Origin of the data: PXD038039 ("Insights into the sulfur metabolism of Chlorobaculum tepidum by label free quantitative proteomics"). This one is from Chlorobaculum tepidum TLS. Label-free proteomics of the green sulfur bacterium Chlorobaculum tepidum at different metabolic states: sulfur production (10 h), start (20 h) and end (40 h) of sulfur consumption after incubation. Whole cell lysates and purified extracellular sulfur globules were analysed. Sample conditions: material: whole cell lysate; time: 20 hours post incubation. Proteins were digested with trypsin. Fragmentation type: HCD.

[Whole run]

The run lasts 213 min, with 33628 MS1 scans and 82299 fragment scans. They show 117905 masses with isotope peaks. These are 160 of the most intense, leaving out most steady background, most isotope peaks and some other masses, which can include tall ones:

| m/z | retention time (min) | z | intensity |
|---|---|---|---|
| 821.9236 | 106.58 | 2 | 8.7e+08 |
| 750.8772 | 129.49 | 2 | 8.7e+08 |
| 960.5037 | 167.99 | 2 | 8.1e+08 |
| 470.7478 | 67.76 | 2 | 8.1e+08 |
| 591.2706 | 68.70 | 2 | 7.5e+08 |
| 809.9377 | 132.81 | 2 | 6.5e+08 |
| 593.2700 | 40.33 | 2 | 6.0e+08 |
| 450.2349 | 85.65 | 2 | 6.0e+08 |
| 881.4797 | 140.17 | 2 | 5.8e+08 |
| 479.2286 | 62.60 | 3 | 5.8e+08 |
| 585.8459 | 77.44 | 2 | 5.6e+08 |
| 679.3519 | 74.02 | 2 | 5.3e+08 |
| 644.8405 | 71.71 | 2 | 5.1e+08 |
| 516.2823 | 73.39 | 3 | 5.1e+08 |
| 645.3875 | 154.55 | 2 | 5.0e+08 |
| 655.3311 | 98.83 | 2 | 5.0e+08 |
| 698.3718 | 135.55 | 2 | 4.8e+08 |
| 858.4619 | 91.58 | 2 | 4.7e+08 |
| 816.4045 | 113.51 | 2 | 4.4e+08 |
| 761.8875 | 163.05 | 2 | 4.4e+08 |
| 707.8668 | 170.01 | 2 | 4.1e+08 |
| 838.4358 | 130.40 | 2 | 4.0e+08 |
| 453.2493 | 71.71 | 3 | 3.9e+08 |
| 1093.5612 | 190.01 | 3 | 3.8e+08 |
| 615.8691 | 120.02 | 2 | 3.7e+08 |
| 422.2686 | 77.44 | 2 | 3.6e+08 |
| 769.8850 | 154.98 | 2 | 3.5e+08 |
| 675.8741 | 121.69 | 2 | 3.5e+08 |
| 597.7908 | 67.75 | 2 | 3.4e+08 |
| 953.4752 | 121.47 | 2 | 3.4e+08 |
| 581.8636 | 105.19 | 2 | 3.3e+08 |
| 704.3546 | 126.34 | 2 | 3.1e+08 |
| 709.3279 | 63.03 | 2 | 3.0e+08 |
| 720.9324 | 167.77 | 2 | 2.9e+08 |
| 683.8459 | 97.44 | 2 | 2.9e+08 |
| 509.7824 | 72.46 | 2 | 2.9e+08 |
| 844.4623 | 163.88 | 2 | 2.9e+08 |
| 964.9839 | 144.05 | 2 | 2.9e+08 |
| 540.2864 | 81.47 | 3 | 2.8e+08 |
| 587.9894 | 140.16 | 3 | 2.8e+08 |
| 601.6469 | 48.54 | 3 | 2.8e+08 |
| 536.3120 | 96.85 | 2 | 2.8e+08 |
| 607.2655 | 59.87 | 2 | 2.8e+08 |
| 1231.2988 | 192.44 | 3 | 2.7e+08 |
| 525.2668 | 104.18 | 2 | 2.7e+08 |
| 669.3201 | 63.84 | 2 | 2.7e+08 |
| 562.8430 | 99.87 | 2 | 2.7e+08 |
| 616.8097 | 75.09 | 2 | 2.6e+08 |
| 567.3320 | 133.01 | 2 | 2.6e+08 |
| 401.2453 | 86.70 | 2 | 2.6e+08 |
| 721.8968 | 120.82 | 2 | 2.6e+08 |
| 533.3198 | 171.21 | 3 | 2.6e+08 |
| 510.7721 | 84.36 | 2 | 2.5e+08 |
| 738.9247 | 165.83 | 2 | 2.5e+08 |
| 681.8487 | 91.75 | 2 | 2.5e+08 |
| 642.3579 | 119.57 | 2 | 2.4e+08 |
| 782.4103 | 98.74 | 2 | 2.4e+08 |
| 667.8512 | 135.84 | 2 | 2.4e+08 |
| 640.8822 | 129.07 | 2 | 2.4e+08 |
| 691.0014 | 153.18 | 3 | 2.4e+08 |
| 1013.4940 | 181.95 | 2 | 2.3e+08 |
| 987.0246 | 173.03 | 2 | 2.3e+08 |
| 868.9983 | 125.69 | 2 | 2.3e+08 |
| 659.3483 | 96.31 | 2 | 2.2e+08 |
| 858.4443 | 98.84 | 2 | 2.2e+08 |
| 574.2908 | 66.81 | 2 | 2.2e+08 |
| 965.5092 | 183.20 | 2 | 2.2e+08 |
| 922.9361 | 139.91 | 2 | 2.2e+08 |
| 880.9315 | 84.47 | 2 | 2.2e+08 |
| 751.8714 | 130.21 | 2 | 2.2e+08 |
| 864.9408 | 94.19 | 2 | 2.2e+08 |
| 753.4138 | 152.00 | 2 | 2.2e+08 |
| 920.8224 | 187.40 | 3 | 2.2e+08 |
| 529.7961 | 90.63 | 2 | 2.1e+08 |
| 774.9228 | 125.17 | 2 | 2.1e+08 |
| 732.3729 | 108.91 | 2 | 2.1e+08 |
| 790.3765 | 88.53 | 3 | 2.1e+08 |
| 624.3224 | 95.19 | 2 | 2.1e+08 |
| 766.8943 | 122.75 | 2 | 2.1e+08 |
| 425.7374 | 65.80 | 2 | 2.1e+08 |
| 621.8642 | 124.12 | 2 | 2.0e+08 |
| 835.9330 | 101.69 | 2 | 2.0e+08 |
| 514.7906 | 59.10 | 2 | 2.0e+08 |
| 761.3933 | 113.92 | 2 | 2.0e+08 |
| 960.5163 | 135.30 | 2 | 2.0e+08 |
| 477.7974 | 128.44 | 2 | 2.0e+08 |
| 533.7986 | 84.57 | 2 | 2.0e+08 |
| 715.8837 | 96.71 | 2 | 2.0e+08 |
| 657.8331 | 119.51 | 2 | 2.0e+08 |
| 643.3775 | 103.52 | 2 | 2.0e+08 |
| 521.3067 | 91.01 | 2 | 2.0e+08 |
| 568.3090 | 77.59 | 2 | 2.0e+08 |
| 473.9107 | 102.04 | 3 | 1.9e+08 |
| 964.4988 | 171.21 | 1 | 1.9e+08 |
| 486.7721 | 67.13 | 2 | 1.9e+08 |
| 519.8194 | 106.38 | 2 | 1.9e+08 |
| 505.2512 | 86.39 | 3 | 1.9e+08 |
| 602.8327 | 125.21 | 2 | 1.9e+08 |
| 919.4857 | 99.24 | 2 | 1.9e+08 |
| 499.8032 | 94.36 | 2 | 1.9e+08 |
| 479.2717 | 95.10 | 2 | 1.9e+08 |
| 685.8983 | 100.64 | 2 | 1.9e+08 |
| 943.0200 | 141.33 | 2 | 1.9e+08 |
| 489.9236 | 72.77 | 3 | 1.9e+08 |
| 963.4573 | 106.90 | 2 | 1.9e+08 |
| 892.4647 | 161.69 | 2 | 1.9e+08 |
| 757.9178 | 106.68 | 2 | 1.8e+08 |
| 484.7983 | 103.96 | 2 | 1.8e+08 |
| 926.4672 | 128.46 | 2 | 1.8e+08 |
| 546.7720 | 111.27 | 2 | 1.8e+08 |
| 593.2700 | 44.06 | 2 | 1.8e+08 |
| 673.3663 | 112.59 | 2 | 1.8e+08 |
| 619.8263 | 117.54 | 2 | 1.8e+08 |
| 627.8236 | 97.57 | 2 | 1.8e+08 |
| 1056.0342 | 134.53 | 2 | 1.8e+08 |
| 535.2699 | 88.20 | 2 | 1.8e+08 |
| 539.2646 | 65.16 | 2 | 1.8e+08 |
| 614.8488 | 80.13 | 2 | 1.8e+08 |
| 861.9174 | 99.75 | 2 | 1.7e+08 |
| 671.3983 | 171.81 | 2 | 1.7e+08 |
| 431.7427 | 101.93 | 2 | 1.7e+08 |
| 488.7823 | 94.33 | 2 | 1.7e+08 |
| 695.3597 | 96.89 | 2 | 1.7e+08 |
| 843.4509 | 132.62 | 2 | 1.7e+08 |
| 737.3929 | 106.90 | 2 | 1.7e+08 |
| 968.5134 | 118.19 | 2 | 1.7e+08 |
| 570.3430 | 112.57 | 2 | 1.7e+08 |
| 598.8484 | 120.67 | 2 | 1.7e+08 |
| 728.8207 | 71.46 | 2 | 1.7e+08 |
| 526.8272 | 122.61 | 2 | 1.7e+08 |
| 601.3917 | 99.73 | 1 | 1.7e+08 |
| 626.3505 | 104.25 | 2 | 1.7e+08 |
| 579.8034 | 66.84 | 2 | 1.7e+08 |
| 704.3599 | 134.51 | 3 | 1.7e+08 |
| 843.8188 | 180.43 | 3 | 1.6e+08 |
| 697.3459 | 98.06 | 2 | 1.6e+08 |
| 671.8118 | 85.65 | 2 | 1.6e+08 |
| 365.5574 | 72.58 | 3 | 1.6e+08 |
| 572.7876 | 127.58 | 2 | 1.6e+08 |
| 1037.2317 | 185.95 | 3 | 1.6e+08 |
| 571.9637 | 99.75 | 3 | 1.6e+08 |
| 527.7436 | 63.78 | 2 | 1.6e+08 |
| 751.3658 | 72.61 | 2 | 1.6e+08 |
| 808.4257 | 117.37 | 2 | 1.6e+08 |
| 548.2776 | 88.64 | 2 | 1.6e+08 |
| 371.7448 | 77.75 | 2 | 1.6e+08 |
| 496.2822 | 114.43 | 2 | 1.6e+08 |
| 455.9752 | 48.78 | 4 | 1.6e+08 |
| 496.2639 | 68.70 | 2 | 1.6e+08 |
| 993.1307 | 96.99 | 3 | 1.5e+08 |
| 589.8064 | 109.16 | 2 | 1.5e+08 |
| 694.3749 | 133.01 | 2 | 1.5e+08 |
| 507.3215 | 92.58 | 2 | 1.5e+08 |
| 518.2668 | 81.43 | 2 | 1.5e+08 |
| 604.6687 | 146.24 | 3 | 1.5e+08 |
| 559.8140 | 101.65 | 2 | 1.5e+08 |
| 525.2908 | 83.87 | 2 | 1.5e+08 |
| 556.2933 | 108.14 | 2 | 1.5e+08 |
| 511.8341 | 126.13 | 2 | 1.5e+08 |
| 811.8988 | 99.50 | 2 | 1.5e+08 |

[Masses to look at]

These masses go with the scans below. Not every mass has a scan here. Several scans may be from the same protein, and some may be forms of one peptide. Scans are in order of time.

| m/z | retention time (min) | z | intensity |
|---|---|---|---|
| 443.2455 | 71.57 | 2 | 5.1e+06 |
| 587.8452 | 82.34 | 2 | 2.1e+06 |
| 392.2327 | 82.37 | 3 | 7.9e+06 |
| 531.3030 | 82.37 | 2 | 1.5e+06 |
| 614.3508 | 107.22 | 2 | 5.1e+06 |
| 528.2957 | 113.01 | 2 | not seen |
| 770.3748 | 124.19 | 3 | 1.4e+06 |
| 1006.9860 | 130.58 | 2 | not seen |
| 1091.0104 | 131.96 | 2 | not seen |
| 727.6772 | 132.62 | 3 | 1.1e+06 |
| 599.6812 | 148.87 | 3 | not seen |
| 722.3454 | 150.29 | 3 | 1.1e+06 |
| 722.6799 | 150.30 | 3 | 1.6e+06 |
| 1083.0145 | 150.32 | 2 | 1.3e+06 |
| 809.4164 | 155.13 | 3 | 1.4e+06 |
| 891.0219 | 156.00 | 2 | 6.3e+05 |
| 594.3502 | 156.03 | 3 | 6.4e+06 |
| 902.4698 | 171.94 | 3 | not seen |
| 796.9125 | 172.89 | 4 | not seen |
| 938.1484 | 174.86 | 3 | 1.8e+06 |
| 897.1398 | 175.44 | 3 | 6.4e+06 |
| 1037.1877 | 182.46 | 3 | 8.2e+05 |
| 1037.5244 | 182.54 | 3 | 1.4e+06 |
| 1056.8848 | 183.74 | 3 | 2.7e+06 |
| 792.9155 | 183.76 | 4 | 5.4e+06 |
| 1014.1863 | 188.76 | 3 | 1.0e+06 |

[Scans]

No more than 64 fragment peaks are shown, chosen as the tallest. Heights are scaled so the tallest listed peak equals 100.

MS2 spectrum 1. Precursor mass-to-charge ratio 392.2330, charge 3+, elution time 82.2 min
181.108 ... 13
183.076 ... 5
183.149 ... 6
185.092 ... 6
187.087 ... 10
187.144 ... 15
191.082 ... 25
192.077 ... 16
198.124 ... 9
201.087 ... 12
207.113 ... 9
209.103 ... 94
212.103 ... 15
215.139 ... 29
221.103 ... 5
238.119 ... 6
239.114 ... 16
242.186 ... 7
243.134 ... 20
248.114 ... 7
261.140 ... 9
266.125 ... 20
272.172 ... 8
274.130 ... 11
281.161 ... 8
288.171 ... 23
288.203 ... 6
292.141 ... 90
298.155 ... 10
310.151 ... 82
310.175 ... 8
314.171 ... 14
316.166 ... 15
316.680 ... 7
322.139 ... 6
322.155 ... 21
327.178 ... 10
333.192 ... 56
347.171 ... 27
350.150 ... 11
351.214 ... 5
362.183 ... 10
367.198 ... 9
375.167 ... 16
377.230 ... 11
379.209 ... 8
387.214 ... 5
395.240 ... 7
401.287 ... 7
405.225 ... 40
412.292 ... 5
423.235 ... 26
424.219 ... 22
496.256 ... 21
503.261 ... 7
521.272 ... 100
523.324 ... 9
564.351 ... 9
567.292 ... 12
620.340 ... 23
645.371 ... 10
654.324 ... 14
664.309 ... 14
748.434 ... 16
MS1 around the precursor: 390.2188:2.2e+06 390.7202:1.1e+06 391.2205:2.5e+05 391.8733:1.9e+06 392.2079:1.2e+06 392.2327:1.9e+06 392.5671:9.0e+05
Best candidate: IEAIKVPGGYK
Confidence: 0.99
Next best: nothing close
Source protein: AcrB/AcrD/AcrF family protein (CT2047, Q8KAV4)
Labelled peaks: 212.103 internal PGG | 215.139 a2 | 243.134 b2 | 261.140 y5++ | 310.175 y2 | 314.171 b3 | 367.198 y3 | 375.167 internal PGGY | 412.292 internal AIKV | 424.219 y4 | 521.272 y5 | 620.340 y6 | 748.434 y7

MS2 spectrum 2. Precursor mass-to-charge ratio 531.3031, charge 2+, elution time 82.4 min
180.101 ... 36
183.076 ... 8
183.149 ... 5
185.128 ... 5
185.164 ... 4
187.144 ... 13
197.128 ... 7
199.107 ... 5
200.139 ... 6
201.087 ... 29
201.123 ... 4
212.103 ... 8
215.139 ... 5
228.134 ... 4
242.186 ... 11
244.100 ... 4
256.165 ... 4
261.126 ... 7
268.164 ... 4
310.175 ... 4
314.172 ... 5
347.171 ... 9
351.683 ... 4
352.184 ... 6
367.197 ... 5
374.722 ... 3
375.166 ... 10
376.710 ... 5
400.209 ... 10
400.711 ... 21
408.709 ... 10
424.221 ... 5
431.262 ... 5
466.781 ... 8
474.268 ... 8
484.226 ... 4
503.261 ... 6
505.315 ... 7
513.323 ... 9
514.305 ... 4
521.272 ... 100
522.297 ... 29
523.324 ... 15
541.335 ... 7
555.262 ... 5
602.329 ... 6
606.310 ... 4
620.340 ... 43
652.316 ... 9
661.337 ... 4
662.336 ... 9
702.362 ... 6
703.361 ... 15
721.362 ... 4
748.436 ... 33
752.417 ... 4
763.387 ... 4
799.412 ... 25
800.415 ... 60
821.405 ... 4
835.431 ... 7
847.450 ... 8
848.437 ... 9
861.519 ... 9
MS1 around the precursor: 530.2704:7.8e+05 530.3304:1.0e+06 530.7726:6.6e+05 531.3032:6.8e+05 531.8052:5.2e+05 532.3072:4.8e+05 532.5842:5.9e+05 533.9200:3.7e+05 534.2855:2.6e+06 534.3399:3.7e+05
Against scan 1, this peptide measures about 113.09 Da lighter. The two peak together, so the shorter may have broken off the longer in the ion source. Shared peaks include that scan's y2, y3, y4, y5, y6 and y7. Shifted by that mass: scan 1's b3 to 201.087 (b2 here).
Best candidate: EAIKVPGGYK
Confidence: 0.99
Next best: nothing close
Source protein: AcrB/AcrD/AcrF family protein (CT2047, Q8KAV4)
Labelled peaks: 183.076 b2-H2O | 185.128 internal AI | 197.128 internal VP | 201.087 b2 | 212.103 internal PGG | 242.186 internal IK | 310.175 y2 | 314.172 b3 | 367.197 y3 | 374.722 y7++ | 375.166 internal PGGY | 424.221 y4 | 431.262 y8++ | 466.781 y9++ | 521.272 y5 | 522.297 prec-H2O++ | 523.324 b5-H2O | 541.335 b5 | 620.340 y6 | 748.436 y7 | 861.519 y8

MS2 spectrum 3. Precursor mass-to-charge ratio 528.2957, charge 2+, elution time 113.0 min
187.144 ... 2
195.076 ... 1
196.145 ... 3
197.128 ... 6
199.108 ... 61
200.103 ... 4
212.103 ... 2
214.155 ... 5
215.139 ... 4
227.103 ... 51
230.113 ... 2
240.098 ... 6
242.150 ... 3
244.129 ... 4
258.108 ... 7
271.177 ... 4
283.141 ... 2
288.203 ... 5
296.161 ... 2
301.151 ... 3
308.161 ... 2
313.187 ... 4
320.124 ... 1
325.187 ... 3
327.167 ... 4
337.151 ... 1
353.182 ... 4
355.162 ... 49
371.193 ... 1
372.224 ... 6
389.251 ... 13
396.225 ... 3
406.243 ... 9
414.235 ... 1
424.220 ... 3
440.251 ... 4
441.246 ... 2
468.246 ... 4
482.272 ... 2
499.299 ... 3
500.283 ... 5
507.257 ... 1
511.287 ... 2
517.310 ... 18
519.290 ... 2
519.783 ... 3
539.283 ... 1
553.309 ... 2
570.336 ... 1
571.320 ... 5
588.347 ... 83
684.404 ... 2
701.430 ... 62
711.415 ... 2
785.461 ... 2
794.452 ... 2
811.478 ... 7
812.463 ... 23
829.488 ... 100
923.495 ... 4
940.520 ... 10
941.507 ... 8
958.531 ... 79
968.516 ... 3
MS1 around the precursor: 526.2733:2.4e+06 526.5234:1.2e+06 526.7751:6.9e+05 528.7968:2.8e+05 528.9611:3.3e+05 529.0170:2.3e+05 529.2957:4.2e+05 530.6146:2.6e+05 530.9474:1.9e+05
Best candidate: PEQIAQTLR
Confidence: 0.99
Next best: nothing close
Source protein: AcrB/AcrD/AcrF family protein (CT2047, Q8KAV4)
Labelled peaks: 187.144 internal TL-CO | 197.128 internal TL-H2O | 199.108 a2 | 200.103 internal AQ | 212.103 internal QT-H2O | 214.155 internal QI-CO | 215.139 internal TL | 227.103 b2 | 230.113 internal QT | 240.098 internal EQ-H2O | 242.150 internal QI | 258.108 internal EQ | 271.177 y2-NH3 | 283.141 internal AQT-H2O | 288.203 y2 | 301.151 internal AQT | 313.187 internal QIA | 327.167 a3 | 337.151 b3-H2O | 353.182 internal EQI-H2O | 355.162 b3 | 371.193 internal EQI | 372.224 y3-NH3 | 389.251 y3 | 406.243 y7-H2O++ | 414.235 internal IAQT | 440.251 a4 | 441.246 internal QIAQ | 468.246 b4 | 499.299 y4-H2O | 500.283 y4-NH3 | 511.287 a5 | 517.310 y4 | 519.290 prec-H2O++ | 519.783 prec-NH3++ | 539.283 b5 | 570.336 y5-H2O | 571.320 y5-NH3 | 588.347 y5 | 684.404 y6-NH3 | 701.430 y6 | 811.478 y7-H2O | 812.463 y7-NH3 | 829.488 y7 | 940.520 y8-H2O | 941.507 y8-NH3 | 958.531 y8

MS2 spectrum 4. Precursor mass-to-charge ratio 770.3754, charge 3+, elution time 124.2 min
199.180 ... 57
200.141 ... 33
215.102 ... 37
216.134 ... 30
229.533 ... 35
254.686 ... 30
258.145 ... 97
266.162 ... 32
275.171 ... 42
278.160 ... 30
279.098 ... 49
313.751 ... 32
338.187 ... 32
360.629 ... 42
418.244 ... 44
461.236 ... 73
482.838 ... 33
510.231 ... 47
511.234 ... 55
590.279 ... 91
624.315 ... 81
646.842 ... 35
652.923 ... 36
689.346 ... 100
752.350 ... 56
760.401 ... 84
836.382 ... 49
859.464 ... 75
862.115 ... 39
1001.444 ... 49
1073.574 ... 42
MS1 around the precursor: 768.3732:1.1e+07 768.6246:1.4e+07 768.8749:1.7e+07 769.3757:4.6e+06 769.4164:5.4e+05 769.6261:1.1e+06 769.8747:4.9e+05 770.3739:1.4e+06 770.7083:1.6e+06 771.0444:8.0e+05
Best candidate: KAFASTPGVVDVDWM[Oxidation]VEADQK
Confidence: 0.99
Next best: nothing close
Source protein: AcrB/AcrD/AcrF family protein (CT2047, Q8KAV4)
Labelled peaks: 200.141 b2 | 215.102 internal VD | 258.145 y2-NH3 | 275.171 y2 | 418.244 b4 | 461.236 y4 | 590.279 y5 | 689.346 y6 | 760.401 b8 | 836.382 y7 | 859.464 b9 | 1073.574 b11

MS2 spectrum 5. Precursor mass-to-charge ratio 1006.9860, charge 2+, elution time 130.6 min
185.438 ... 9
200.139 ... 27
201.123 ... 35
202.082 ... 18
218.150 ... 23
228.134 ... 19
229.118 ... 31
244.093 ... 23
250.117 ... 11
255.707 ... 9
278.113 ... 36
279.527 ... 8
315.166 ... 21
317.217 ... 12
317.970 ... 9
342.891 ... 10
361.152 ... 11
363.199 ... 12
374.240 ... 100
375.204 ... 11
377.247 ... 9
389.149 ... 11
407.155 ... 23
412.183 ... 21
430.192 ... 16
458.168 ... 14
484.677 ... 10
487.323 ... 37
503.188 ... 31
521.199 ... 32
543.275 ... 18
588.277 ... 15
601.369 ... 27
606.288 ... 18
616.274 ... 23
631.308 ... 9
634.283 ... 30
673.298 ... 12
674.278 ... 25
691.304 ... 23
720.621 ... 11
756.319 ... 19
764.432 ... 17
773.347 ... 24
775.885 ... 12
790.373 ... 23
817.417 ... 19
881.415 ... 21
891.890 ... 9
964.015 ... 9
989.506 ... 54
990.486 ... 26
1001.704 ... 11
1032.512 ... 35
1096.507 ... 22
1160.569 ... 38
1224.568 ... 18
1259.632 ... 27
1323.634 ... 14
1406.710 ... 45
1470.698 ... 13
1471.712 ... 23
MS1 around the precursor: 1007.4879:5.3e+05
Best candidate: DLSNIFVQSQGM[Oxidation]NSLTSR
Confidence: 0.90
Next best: nothing close
Source protein: AcrB/AcrD/AcrF family protein (CT2047, Q8KAV4)
Labelled peaks: 201.123 a2 | 229.118 b2 | 363.199 y3 | 412.183 b4-H2O | 430.192 b4 | 543.275 b5 | 817.417 y8-CH4SO | 881.415 y8 | 1032.512 y10-CH4SO | 1096.507 y10 | 1160.569 y11-CH4SO | 1224.568 y11 | 1259.632 y12-CH4SO | 1323.634 y12 | 1406.710 y13-CH4SO | 1470.698 y13 | 1471.712 y13 iso1

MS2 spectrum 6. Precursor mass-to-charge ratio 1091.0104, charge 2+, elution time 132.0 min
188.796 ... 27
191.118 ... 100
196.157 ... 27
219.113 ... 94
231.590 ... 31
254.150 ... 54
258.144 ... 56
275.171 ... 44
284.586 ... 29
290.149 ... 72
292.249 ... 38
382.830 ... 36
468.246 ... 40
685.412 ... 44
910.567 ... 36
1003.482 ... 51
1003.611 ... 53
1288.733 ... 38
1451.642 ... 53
Best candidate: AFASTPGVVDVDWM[Oxidation]VEADQK
Confidence: 0.60
Next best: nothing close
Source protein: AcrB/AcrD/AcrF family protein (CT2047, Q8KAV4), if the peptide is right
Labelled peaks: 191.118 a2 | 219.113 b2 | 254.150 internal PGV | 258.144 y2-NH3 | 275.171 y2 | 290.149 b3 | 468.246 internal PGVVD

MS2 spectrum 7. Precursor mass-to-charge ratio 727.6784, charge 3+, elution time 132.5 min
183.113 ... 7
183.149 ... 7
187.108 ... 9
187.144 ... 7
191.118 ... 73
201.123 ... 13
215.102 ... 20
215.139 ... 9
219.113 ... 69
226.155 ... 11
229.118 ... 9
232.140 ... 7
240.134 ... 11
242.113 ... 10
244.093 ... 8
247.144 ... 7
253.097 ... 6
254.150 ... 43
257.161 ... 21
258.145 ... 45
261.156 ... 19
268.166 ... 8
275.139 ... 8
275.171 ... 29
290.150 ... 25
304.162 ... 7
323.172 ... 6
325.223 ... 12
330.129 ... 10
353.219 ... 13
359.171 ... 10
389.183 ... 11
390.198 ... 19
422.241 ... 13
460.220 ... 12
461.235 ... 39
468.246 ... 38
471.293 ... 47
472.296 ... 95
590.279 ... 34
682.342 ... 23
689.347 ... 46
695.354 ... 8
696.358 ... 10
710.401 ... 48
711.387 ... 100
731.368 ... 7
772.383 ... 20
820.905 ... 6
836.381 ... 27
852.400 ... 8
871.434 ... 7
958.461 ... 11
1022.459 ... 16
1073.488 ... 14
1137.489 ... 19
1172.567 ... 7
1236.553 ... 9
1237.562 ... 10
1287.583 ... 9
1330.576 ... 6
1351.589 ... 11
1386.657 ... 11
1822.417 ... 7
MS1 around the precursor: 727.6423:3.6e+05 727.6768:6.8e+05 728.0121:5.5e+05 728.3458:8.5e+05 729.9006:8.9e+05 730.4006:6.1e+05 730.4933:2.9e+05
Compared with scan 4, the neutral mass is about 128.09 Da lighter. Recurring here: that scan's y2, y4, y5, y6 and y7. Shifted by that mass: that scan's b4 to 290.150 (b3 here), b9 to 731.368 (b8 here).
Best candidate: AFASTPGVVDVDWM[Oxidation]VEADQK
Confidence: 0.99
Next best: nothing close
Source protein: AcrB/AcrD/AcrF family protein (CT2047, Q8KAV4)
Labelled peaks: 191.118 a2 | 219.113 b2 | 254.150 internal PGV | 257.161 y2-H2O | 258.145 y2-NH3 | 275.171 y2 | 290.150 b3 | 330.129 internal DVD | 353.219 internal PGVV | 359.171 b4-H2O | 390.198 y3 | 460.220 b5-H2O | 461.235 y4 | 468.246 internal PGVVD | 590.279 y5 | 689.347 y6 | 731.368 b8 | 772.383 y7-CH4SO | 836.381 y7 | 852.400 y15++ | 958.461 y8-CH4SO | 1022.459 y8 | 1073.488 y9-CH4SO | 1137.489 y9 | 1236.553 y10 | 1237.562 y10 iso1 | 1287.583 y11-CH4SO | 1351.589 y11 | 1386.657 y12-CH4SO

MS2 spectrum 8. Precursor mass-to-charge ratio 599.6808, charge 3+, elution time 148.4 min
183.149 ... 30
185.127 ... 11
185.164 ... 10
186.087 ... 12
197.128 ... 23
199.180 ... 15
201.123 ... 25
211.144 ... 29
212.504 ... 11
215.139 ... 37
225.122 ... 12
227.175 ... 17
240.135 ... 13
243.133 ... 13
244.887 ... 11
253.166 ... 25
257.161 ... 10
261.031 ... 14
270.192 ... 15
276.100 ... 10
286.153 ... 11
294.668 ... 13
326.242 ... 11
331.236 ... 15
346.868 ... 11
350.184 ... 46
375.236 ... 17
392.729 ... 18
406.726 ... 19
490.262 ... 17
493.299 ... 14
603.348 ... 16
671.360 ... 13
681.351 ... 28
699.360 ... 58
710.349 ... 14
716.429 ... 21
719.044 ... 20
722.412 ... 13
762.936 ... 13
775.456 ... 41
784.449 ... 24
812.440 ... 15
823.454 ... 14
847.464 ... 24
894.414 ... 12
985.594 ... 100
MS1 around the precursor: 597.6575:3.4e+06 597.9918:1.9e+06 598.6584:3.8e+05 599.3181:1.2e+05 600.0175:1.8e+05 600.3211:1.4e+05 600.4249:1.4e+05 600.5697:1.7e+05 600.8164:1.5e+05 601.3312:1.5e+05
Best candidate: LRPGM[Oxidation]QIPLSELVTVK
Confidence: 0.90
Next best: nothing close
Source protein: AcrB/AcrD/AcrF family protein (CT2047, Q8KAV4)
Labelled peaks: 183.149 internal IP-CO | 201.123 internal LS | 211.144 internal IP | 215.139 y4-NH3++ | 225.122 internal EL-H2O | 243.133 internal EL | 253.166 b2-NH3 | 270.192 b2 | 276.100 internal M[Oxidation]Q | 286.153 b5++ | 350.184 b6++ | 406.726 b7++ | 493.299 y9++ | 681.351 b6-H2O | 699.360 b6 | 775.456 y7 | 784.449 a7 | 812.440 b7 | 985.594 y9

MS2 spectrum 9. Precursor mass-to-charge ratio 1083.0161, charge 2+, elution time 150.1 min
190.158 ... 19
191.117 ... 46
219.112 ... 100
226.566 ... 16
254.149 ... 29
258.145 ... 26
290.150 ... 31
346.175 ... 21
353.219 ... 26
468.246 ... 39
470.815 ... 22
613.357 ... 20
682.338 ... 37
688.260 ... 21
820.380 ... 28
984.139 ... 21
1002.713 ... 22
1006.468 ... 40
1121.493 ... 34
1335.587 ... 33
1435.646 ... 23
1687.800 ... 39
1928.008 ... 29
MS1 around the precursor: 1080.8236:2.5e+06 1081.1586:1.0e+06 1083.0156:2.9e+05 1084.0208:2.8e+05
Compared with scan 7, this peptide measures about 16.00 Da lighter. Recurring here: scan 7's b2 and b3. Shifted by that mass: that scan's y7 to 820.380, y8 to 1006.468, y9 to 1121.493, y11 to 1335.587.
Best candidate: AFASTPGVVDVDWMVEADQK
Confidence: 0.90
Next best: nothing close
Source protein: AcrB/AcrD/AcrF family protein (CT2047, Q8KAV4)
Labelled peaks: 191.117 a2 | 219.112 b2 | 254.149 internal PGV | 258.145 y2-NH3 | 290.150 b3 | 353.219 internal PGVV | 468.246 internal PGVVD | 820.380 y7 | 1006.468 y8 | 1121.493 y9 | 1335.587 y11 | 1687.800 y15

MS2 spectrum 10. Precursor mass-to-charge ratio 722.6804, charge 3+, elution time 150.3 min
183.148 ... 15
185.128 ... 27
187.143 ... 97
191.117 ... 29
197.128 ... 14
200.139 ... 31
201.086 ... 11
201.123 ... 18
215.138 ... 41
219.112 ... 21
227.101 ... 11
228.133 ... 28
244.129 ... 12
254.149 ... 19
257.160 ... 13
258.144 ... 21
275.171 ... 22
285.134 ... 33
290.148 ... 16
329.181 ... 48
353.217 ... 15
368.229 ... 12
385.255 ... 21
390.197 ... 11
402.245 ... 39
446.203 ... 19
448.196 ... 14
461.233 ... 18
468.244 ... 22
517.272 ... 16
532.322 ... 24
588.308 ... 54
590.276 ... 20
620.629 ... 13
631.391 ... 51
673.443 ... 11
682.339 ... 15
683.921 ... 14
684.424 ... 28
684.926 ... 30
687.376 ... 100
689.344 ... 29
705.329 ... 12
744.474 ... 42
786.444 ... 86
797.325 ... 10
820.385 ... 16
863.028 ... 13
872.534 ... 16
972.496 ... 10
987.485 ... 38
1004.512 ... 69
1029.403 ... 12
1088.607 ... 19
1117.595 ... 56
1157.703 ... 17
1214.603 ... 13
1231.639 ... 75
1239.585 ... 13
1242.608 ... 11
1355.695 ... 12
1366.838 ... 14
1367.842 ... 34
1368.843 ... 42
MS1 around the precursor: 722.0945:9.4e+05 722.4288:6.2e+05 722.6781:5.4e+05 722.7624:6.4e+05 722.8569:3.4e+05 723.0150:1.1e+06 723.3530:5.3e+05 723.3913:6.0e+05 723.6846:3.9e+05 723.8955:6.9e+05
Best candidate: AFASTPGVVDVDWMVEADQK selected as M+1
Confidence: 0.90
Next best: nothing close
Source protein: AcrB/AcrD/AcrF family protein (CT2047, Q8KAV4)
Labelled peaks: 191.117 a2 | 219.112 b2 | 257.160 y2-H2O | 258.144 y2-NH3 | 275.171 y2 | 290.148 b3 | 390.197 y3 | 461.233 y4 | 590.276 y5 | 689.344 y6 | 820.385 y7

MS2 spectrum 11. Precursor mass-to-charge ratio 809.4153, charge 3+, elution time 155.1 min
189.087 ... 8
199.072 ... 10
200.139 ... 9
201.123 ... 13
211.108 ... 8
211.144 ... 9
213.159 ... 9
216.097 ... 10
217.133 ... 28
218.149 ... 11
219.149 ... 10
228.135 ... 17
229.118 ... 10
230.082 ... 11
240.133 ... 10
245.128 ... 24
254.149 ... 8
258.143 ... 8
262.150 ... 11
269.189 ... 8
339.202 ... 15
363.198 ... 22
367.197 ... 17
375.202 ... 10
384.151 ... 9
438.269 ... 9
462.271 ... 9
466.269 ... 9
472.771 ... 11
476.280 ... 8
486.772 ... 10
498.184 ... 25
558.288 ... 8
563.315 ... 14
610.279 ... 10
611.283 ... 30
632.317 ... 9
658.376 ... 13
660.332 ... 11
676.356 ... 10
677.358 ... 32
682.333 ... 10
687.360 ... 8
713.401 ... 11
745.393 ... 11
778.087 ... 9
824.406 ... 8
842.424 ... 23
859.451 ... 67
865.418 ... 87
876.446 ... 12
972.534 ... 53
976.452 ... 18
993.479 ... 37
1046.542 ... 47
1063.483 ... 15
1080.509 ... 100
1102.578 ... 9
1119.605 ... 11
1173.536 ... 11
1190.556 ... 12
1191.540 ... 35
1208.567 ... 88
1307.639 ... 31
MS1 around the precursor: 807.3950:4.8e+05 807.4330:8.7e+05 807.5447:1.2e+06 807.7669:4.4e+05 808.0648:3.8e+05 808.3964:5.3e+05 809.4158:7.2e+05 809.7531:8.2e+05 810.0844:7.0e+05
Best candidate: TSLKDLSNIFVQSQGMNSLTSR
Confidence: 0.99
Next best: nothing close
Source protein: AcrB/AcrD/AcrF family protein (CT2047, Q8KAV4)
Labelled peaks: 189.087 b2 | 200.139 internal NI-CO | 201.123 internal SL | 216.097 internal QS | 228.135 internal NI | 229.118 internal DL | 262.150 y2 | 363.198 y3 | 375.202 internal NIF | 476.280 y4 | 486.772 b9++ | 563.315 y5 | 658.376 b6 | 660.332 y6-NH3 | 677.358 y6 | 842.424 b8-NH3 | 859.451 b8 | 865.418 y8 | 972.534 b9 | 976.452 y9-NH3 | 993.479 y9 | 1063.483 y10-NH3 | 1080.509 y10 | 1102.578 b10-NH3 | 1119.605 b10 | 1190.556 y11-H2O | 1191.540 y11-NH3 | 1208.567 y11 | 1307.639 y12

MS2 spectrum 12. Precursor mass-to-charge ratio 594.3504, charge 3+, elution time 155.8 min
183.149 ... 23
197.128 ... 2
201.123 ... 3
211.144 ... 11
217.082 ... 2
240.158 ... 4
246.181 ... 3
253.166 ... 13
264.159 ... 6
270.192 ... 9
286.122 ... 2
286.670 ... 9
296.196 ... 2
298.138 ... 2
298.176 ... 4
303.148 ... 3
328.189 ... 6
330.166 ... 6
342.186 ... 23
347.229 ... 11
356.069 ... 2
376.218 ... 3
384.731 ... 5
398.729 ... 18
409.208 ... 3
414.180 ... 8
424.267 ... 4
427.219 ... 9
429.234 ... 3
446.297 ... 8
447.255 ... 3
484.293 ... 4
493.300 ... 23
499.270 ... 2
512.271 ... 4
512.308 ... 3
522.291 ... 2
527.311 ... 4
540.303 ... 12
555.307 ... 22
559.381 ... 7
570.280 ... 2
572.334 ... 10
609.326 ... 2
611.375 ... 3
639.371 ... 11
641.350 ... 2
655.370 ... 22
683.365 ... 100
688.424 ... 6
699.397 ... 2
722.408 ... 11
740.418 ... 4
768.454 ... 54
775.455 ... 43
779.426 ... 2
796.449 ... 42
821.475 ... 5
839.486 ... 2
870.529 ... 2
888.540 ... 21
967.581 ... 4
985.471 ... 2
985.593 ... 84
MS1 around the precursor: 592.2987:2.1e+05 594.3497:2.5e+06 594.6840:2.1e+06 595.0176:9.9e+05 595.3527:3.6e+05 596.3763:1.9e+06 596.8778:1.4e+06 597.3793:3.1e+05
Compared with scan 8, this peptide measures about 15.99 Da lighter. The peaks in common include that scan's b2, y7, y9 and y9++. Shifted by that mass, divided by the ion's charge: scan 8's b6 to 683.365, b6++ to 342.186, b7 to 796.449, b7++ to 398.729.
Best candidate: LRPGMQIPLSELVTVK
Confidence: 0.99
Next best: nothing close
Source protein: AcrB/AcrD/AcrF family protein (CT2047, Q8KAV4)
Labelled peaks: 183.149 internal IP-CO | 201.123 internal LS | 211.144 internal IP | 217.082 internal SE | 246.181 y2 | 253.166 b2-NH3 | 270.192 b2 | 286.122 internal PGM | 298.176 internal PLS | 330.166 internal LSE | 342.186 b6++ | 347.229 y3 | 398.729 b7++ | 414.180 internal PGMQ | 424.267 b4 | 427.219 internal PLSE | 429.234 internal SELV | 446.297 y4 | 447.255 b8++ | 484.293 y9-H2O++ | 493.300 y9++ | 527.311 a5 | 540.303 internal PLSEL | 555.307 b5 | 559.381 y5 | 639.371 internal PLSELV | 655.370 a6 | 683.365 b6 | 688.424 y6 | 768.454 a7 | 775.455 y7 | 779.426 b7-NH3 | 796.449 b7 | 870.529 y8-H2O | 888.540 y8 | 967.581 y9-H2O | 985.593 y9

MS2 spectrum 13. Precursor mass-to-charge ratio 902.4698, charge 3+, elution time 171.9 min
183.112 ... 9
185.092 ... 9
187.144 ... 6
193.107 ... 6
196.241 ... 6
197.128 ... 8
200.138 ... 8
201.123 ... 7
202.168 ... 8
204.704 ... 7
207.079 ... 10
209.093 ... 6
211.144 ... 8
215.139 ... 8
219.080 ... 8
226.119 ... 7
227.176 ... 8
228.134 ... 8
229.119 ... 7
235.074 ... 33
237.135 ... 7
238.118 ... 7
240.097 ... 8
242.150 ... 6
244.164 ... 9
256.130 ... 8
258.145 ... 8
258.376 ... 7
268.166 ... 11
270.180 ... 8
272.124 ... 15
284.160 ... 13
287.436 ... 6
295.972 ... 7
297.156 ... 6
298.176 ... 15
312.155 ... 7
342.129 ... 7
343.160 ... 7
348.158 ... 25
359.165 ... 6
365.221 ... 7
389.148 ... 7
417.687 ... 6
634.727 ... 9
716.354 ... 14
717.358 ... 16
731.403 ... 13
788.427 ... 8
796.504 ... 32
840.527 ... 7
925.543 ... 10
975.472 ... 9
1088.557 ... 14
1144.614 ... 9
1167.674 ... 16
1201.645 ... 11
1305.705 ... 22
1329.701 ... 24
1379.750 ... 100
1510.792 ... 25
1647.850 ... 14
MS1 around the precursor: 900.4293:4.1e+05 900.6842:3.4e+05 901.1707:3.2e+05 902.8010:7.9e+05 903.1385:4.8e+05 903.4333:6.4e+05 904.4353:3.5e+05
Best candidate: M[Oxidation]SLAGVDVGLVHMPDEIEPVAIQLR
Confidence: 0.90
Next best: nothing close
Source protein: AcrB/AcrD/AcrF family protein (CT2047, Q8KAV4)
Labelled peaks: 207.079 a2 | 228.134 internal AGV | 235.074 b2 | 242.150 internal LAG | 268.166 internal PVA | 270.180 internal VGL | 272.124 internal GVD | 284.160 b3-CH4SO | 342.129 internal PDE | 343.160 internal AGVD | 348.158 b3 | 796.504 y7 | 925.543 y8 | 1167.674 y10 | 1379.750 y12 | 1510.792 y13 | 1647.850 y14

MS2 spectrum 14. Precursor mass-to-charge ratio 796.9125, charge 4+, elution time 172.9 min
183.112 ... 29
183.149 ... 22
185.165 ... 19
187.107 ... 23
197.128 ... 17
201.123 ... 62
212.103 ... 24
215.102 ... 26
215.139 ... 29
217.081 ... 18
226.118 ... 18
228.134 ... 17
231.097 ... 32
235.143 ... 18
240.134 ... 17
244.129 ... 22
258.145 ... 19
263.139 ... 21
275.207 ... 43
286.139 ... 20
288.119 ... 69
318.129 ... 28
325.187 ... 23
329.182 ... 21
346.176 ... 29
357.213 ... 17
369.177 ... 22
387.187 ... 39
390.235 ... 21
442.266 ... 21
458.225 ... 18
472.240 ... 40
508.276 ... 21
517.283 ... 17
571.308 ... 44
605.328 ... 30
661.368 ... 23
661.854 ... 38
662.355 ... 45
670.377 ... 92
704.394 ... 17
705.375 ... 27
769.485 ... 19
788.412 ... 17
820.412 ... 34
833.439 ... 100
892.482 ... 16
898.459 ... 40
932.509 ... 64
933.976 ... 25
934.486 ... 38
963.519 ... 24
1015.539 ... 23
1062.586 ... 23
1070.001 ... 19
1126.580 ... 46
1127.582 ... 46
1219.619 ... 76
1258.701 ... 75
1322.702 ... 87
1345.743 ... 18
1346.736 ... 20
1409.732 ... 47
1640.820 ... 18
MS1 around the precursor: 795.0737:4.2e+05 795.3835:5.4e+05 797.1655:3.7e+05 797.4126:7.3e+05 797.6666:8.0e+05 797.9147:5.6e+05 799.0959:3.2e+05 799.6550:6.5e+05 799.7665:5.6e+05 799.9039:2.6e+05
Best candidate: DLKDVVYVTADVAGVTESPVYAM[Oxidation]LELDKK
Confidence: 0.98
Next best: nothing close
Source protein: AcrB/AcrD/AcrF family protein (CT2047, Q8KAV4)
Labelled peaks: 187.107 y3-NH3++ | 197.128 internal PV | 201.123 a2 | 215.102 internal DV | 217.081 internal ES | 228.134 internal VAG | 231.097 internal TE | 235.143 internal VY-CO | 240.134 internal GVT-H2O | 244.129 internal KD | 258.145 internal GVT | 263.139 internal VY | 275.207 y2 | 286.139 internal ADV | 288.119 internal TAD | 318.129 internal TES | 329.182 internal AGVT | 357.213 b3 | 387.187 internal VTAD | 390.235 y3 | 442.266 internal KDVV | 472.240 b4 | 508.276 b9-H2O++ | 517.283 b9++ | 571.308 b5 | 661.854 y11++ | 662.355 y11++ iso1 | 670.377 b6 | 705.375 y12++ | 788.412 y14-CH4SO++ | 820.412 y14++ | 833.439 b7 | 892.482 y7 | 898.459 y16++ | 932.509 b8 | 933.976 y17++ | 934.486 y17++ iso1 | 963.519 y8 | 1015.539 b9-H2O | 1062.586 y9-CH4SO | 1126.580 y9 | 1127.582 y9 iso1 | 1219.619 b11 | 1258.701 y11-CH4SO | 1322.702 y11 | 1345.743 y12-CH4SO | 1346.736 y12-CH4SO iso1 | 1409.732 y12

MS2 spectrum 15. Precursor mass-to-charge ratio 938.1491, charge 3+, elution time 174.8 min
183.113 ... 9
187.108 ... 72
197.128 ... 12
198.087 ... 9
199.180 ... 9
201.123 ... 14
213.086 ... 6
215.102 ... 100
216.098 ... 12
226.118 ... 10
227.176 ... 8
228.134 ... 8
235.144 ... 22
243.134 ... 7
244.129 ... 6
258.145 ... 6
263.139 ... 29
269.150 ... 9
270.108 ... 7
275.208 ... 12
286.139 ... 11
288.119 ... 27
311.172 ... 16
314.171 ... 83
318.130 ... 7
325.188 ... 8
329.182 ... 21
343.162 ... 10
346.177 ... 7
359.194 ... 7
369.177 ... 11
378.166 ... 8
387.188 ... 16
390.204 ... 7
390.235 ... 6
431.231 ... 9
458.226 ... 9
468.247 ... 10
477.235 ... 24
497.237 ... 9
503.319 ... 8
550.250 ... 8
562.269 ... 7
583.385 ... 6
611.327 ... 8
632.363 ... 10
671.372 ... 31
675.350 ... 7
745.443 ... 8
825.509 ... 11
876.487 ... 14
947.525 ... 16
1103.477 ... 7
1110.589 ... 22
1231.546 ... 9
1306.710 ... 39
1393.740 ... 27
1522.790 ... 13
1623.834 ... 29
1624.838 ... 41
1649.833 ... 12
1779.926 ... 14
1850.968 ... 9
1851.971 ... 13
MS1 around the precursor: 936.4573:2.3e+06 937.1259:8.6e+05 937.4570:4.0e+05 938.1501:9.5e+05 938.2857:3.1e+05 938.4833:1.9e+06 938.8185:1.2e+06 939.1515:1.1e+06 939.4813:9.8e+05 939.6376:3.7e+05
Best candidate: DVVYVTADVAGVTESPVYAMLELDKK
Confidence: 0.99
Next best: nothing close
Source protein: AcrB/AcrD/AcrF family protein (CT2047, Q8KAV4)
Labelled peaks: 183.113 internal VT-H2O | 187.108 a2 | 197.128 internal PV | 201.123 internal VT | 215.102 b2 | 228.134 internal VAG | 235.144 internal VY-CO | 243.134 internal LE | 244.129 internal DK | 258.145 internal GVT | 263.139 internal VY | 270.108 internal TAD-H2O | 275.208 y2 | 286.139 internal ADV | 288.119 internal TAD | 314.171 b3 | 318.130 internal TES | 343.162 internal DVAG | 387.188 internal VTAD | 390.235 y3 | 431.231 internal PVYA | 477.235 b4 | 503.319 y4 | 562.269 internal PVYAM | 632.363 y5 | 675.350 internal PVYAML | 745.443 y6 | 876.487 y7 | 947.525 y8 | 1110.589 y9 | 1306.710 y11 | 1393.740 y12 | 1522.790 y13 | 1623.834 y14 | 1624.838 y14 iso1 | 1779.926 y16 | 1850.968 y17 | 1851.971 y17 iso1
Probably co-isolated: NTIIIMTSNIGAQLIQSEM[Oxidation]EHLEGR (3+), giving 216.098 b2 | 329.182 b3 | 611.327 y5 | 1103.477 y9 | 1231.546 y10

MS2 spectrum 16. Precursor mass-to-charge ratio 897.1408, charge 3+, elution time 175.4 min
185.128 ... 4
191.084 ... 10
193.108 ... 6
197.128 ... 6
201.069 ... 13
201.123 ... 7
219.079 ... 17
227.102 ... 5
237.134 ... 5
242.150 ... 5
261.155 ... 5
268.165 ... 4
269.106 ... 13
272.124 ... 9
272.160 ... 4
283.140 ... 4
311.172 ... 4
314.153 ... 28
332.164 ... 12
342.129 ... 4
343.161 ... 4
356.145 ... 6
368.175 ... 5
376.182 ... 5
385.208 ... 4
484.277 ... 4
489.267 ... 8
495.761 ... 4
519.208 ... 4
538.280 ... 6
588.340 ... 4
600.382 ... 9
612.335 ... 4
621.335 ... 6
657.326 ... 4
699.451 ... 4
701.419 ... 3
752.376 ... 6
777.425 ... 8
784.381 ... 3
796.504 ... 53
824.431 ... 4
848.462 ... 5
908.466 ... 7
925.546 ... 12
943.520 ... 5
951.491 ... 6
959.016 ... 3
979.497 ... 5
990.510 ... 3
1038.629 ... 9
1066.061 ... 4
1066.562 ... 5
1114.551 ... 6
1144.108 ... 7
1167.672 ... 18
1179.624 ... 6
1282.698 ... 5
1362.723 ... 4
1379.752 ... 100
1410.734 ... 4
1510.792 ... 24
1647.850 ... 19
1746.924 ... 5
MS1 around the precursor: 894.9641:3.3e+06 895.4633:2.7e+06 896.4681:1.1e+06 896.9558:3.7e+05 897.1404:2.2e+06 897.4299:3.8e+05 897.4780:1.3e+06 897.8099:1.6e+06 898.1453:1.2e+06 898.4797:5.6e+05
Against scan 13, this peptide measures about 15.99 Da lighter. Shared peaks include that scan's y7, y8, y10, y12, y13 and y14. Shifted by that mass: scan 13's b3 to 332.164.
Best candidate: MSLAGVDVGLVHMPDEIEPVAIQLR
Confidence: 0.99
Next best: nothing close
Source protein: AcrB/AcrD/AcrF family protein (CT2047, Q8KAV4)
Labelled peaks: 185.128 internal LA | 191.084 a2 | 197.128 internal PV | 201.069 b2-H2O | 201.123 internal SL | 219.079 b2 | 227.102 internal EP | 237.134 internal VH | 242.150 internal IQ | 268.165 internal PVA | 269.106 internal HM | 272.124 internal GVD | 272.160 internal SLA | 314.153 b3-H2O | 332.164 b3 | 342.129 internal PDE | 343.161 internal AGVD | 368.175 internal VHM | 385.208 internal DVGL | 600.382 y5 | 699.451 y6 | 796.504 y7 | 824.431 y14++ | 925.546 y8 | 959.016 y17++ | 1038.629 y9 | 1066.061 y19++ | 1066.562 y19++ iso1 | 1144.108 y21++ | 1167.672 y10 | 1179.624 b12 | 1282.698 y11 | 1362.723 y12-NH3 | 1379.752 y12 | 1510.792 y13 | 1647.850 y14 | 1746.924 y15

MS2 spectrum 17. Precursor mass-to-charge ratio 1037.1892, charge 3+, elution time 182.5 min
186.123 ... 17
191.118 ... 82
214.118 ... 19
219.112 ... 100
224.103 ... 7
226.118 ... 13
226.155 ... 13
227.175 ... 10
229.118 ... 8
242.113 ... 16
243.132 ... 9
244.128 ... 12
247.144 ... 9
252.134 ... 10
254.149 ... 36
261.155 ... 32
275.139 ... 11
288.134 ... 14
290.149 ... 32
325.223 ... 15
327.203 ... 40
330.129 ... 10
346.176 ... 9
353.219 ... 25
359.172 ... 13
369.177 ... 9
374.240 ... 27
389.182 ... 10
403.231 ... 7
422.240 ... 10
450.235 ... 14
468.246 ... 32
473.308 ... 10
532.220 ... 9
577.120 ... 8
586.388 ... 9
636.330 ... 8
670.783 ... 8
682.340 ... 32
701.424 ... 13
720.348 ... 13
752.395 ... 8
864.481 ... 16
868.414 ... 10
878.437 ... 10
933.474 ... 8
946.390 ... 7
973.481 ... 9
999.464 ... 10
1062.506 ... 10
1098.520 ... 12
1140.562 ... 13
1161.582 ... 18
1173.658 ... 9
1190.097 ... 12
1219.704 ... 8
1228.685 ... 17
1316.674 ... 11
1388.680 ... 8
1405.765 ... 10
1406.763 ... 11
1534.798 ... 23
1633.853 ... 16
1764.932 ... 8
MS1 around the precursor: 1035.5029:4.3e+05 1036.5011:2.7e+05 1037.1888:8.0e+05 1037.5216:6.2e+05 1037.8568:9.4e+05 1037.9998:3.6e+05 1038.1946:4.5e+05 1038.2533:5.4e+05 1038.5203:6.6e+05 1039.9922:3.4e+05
Relative to scan 9, the neutral mass is about 944.53 Da heavier. Recurring here: that scan's b2 and b3. Moved by the same mass: scan 9's y7 to 1764.932 (y15 here).
Best candidate: AFASTPGVVDVDWMVEADQKVYDLVINK
Confidence: 0.99
Next best: nothing close
Source protein: AcrB/AcrD/AcrF family protein (CT2047, Q8KAV4)
Labelled peaks: 191.118 a2 | 219.112 b2 | 229.118 internal VE | 244.128 y2-NH3 | 254.149 internal PGV | 261.155 y2 | 290.149 b3 | 327.203 internal VIN | 330.129 internal DVD | 353.219 internal PGVV | 359.172 b4-H2O | 374.240 y3 | 468.246 internal PGVVD | 473.308 y4 | 532.220 internal VDWM | 586.388 y5 | 701.424 y6 | 864.481 y7 | 1140.562 y19++ | 1190.097 y20++ | 1219.704 y10 | 1316.674 y23++ | 1405.765 y12 | 1406.763 y12 iso1 | 1534.798 y13 | 1764.932 y15

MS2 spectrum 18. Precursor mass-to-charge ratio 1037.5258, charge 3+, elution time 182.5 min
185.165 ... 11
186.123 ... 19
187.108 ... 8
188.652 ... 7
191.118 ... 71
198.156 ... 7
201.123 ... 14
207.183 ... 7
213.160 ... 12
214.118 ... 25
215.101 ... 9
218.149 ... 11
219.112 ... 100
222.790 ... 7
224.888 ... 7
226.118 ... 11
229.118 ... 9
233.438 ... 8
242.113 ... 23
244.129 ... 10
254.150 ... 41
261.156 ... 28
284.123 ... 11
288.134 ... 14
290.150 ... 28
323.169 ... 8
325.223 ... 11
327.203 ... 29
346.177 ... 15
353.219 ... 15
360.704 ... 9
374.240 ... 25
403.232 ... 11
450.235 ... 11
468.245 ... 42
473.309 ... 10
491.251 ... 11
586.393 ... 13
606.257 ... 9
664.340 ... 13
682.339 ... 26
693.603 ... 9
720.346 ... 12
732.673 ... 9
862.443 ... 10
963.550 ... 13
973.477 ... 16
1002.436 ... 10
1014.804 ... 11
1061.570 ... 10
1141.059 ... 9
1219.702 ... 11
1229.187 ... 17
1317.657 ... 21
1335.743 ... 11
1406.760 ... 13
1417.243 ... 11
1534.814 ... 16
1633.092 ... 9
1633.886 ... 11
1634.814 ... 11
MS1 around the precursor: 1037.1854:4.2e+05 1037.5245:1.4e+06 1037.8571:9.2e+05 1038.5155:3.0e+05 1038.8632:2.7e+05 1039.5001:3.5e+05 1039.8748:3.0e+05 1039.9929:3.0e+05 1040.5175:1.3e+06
Best candidate: AFASTPGVVDVDWMVEADQKVYDLVINK selected as M+1
Confidence: 0.90
Next best: nothing close
Source protein: AcrB/AcrD/AcrF family protein (CT2047, Q8KAV4)
Labelled peaks: 191.118 a2 | 219.112 b2 | 244.129 y2-NH3 | 254.150 internal PGV | 261.156 y2 | 290.150 b3 | 327.203 internal VIN | 353.219 internal PGVV | 374.240 y3 | 468.245 internal PGVVD | 473.309 y4 | 491.251 internal VYDL | 586.393 y5 | 963.550 y8 | 1219.702 y10 | 1534.814 y13 | 1633.886 y14

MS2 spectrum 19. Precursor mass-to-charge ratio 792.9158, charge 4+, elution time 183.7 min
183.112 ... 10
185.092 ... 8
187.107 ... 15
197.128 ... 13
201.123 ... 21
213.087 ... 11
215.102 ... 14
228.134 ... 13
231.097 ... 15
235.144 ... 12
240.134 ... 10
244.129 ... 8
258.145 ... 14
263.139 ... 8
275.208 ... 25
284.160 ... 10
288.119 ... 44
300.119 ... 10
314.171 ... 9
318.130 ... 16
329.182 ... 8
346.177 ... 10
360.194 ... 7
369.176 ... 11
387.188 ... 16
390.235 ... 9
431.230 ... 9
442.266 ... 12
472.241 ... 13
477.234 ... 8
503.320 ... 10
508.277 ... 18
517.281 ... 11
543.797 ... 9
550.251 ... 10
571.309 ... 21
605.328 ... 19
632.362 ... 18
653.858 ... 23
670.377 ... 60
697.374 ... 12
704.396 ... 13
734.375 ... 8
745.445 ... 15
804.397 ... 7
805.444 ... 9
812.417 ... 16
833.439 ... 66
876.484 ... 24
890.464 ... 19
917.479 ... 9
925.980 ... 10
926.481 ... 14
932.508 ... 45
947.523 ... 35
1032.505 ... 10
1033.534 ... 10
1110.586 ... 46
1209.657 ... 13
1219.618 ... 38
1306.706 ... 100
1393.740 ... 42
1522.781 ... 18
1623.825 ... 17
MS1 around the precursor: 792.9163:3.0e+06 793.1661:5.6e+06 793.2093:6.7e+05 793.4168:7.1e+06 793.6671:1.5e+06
Relative to scan 14, this peptide measures about 15.99 Da lighter. The peaks in common include that scan's b5, b6, b7, b8, b9++, b11, y2 and y3. Moved by the same mass, divided by the ion's charge: scan 14's y7 to 876.484, y8 to 947.523, y9 to 1110.586, y11 to 1306.706, y11++ to 653.858.
Best candidate: DLKDVVYVTADVAGVTESPVYAMLELDKK
Confidence: 0.99
Next best: nothing close
Source protein: AcrB/AcrD/AcrF family protein (CT2047, Q8KAV4)
Labelled peaks: 185.092 internal SP | 187.107 y3-NH3++ | 197.128 internal PV | 201.123 a2 | 213.087 internal TE-H2O | 215.102 internal DV | 228.134 internal VAG | 231.097 internal TE | 235.144 internal VY-CO | 240.134 internal GVT-H2O | 244.129 internal KD | 258.145 internal GVT | 263.139 internal VY | 275.208 y2 | 284.160 internal SPV | 288.119 internal TAD | 300.119 internal TES-H2O | 314.171 internal DVV | 318.130 internal TES | 329.182 internal AGVT | 360.194 internal PVY | 387.188 internal VTAD | 390.235 y3 | 431.230 internal PVYA | 442.266 internal KDVV | 472.241 b4 | 477.234 internal DVVY | 503.320 y4 | 508.277 b9-H2O++ | 517.281 b9++ | 543.797 b10-H2O++ | 571.309 b5 | 605.328 y10++ | 632.362 y5 | 653.858 y11++ | 670.377 b6 | 697.374 y12++ | 745.445 y6 | 805.444 a7 | 812.417 y14++ | 833.439 b7 | 876.484 y7 | 890.464 y16++ | 925.980 y17++ | 926.481 y17++ iso1 | 932.508 b8 | 947.523 y8 | 1110.586 y9 | 1209.657 y10 | 1219.618 b11 | 1306.706 y11 | 1393.740 y12 | 1522.781 y13 | 1623.825 y14

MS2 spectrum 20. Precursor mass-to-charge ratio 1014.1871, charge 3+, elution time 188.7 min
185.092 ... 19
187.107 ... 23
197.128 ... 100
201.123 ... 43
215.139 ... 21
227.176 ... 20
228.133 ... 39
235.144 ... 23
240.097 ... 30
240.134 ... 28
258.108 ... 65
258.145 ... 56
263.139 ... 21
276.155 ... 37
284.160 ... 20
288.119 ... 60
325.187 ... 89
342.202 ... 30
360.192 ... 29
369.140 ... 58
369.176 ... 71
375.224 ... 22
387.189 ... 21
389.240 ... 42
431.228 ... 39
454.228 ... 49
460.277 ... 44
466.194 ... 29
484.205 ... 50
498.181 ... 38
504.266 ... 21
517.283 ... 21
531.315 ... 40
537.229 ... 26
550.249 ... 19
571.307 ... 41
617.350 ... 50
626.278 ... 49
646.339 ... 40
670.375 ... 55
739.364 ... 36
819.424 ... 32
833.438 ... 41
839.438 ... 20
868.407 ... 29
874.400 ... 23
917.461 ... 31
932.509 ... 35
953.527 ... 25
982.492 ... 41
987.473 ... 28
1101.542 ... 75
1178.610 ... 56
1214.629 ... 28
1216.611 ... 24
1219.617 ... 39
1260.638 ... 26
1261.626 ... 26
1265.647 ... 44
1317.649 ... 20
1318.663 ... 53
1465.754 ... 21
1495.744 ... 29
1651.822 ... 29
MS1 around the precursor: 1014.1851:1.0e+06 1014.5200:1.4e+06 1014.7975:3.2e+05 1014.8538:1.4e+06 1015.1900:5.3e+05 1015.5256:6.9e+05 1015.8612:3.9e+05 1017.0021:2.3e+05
Against scan 19, this peptide measures about 128.09 Da lighter. Shared peaks include that scan's b5, b6, b7, b8, b9++ and b11. Shifted by that mass: that scan's y4 to 375.224 (y3 here), y5 to 504.266 (y4 here), y6 to 617.350 (y5 here), y8 to 819.424 (y7 here), y9 to 982.492 (y8 here).
Best candidate: DLKDVVYVTADVAGVTESPVYAMLELDK
Confidence: 0.99
Next best: nothing close
Source protein: AcrB/AcrD/AcrF family protein (CT2047, Q8KAV4)
Labelled peaks: 201.123 a2 | 228.133 internal VAG | 240.134 internal GVT-H2O | 258.145 internal GVT | 284.160 internal SPV | 288.119 internal TAD | 360.192 internal PVY | 375.224 y3 | 387.189 internal VTAD | 431.228 internal PVYA | 454.228 b4-H2O | 504.266 y4 | 517.283 b9++ | 571.307 b5 | 617.350 y5 | 670.375 b6 | 739.364 y13-H2O++ | 819.424 y7 | 833.438 b7 | 932.509 b8 | 982.492 y8 | 1178.610 y10 | 1219.617 b11 | 1260.638 b24-NH3++ | 1265.647 y11 | 1495.744 y13 | 1651.822 y15

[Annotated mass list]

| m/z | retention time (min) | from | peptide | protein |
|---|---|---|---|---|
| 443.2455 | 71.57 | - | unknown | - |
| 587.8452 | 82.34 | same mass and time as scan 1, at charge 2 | IEAIKVPGGYK | AcrB/AcrD/AcrF family protein (Q8KAV4) |
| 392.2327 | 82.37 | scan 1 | IEAIKVPGGYK | AcrB/AcrD/AcrF family protein (Q8KAV4) |
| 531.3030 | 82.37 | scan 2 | EAIKVPGGYK | AcrB/AcrD/AcrF family protein (Q8KAV4) |
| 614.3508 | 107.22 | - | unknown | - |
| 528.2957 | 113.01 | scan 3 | PEQIAQTLR | AcrB/AcrD/AcrF family protein (Q8KAV4) |
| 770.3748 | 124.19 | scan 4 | KAFASTPGVVDVDWM[Oxidation]VEADQK | AcrB/AcrD/AcrF family protein (Q8KAV4) |
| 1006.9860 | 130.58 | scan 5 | DLSNIFVQSQGM[Oxidation]NSLTSR | AcrB/AcrD/AcrF family protein (Q8KAV4) |
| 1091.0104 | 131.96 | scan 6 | AFASTPGVVDVDWM[Oxidation]VEADQK (uncertain) | AcrB/AcrD/AcrF family protein (Q8KAV4), if the peptide is right |
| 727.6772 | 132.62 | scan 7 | AFASTPGVVDVDWM[Oxidation]VEADQK | AcrB/AcrD/AcrF family protein (Q8KAV4) |
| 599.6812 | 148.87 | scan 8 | LRPGM[Oxidation]QIPLSELVTVK | AcrB/AcrD/AcrF family protein (Q8KAV4) |
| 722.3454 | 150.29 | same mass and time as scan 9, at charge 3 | AFASTPGVVDVDWMVEADQK | AcrB/AcrD/AcrF family protein (Q8KAV4) |
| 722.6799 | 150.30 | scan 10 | AFASTPGVVDVDWMVEADQK selected as M+1 | AcrB/AcrD/AcrF family protein (Q8KAV4) |
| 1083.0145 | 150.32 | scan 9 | AFASTPGVVDVDWMVEADQK | AcrB/AcrD/AcrF family protein (Q8KAV4) |
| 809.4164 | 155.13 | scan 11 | TSLKDLSNIFVQSQGMNSLTSR | AcrB/AcrD/AcrF family protein (Q8KAV4) |
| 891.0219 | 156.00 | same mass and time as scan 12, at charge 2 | LRPGMQIPLSELVTVK | AcrB/AcrD/AcrF family protein (Q8KAV4) |
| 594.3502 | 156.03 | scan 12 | LRPGMQIPLSELVTVK | AcrB/AcrD/AcrF family protein (Q8KAV4) |
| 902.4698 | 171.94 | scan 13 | M[Oxidation]SLAGVDVGLVHMPDEIEPVAIQLR | AcrB/AcrD/AcrF family protein (Q8KAV4) |
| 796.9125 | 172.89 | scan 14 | DLKDVVYVTADVAGVTESPVYAM[Oxidation]LELDKK | AcrB/AcrD/AcrF family protein (Q8KAV4) |
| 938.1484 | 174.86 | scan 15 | DVVYVTADVAGVTESPVYAMLELDKK | AcrB/AcrD/AcrF family protein (Q8KAV4) |
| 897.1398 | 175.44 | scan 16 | MSLAGVDVGLVHMPDEIEPVAIQLR | AcrB/AcrD/AcrF family protein (Q8KAV4) |
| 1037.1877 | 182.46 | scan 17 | AFASTPGVVDVDWMVEADQKVYDLVINK | AcrB/AcrD/AcrF family protein (Q8KAV4) |
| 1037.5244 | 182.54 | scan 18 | AFASTPGVVDVDWMVEADQKVYDLVINK selected as M+1 | AcrB/AcrD/AcrF family protein (Q8KAV4) |
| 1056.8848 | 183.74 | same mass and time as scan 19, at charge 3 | DLKDVVYVTADVAGVTESPVYAMLELDKK | AcrB/AcrD/AcrF family protein (Q8KAV4) |
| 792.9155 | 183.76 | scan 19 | DLKDVVYVTADVAGVTESPVYAMLELDKK | AcrB/AcrD/AcrF family protein (Q8KAV4) |
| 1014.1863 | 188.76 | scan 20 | DLKDVVYVTADVAGVTESPVYAMLELDK | AcrB/AcrD/AcrF family protein (Q8KAV4) |

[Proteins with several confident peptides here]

- Scans 1, 2, 3, 4, 5, 7, 8, 9, 10, 11, 12, 13, 14, 15, 16, 17, 18, 19 and 20: 13 peptides of AcrB/AcrD/AcrF family protein (CT2047, Q8KAV4). These scans cover residues 713-741, 751-784, 791-828 and 840-879 of its 1077 residues. Scan 6 may belong here too.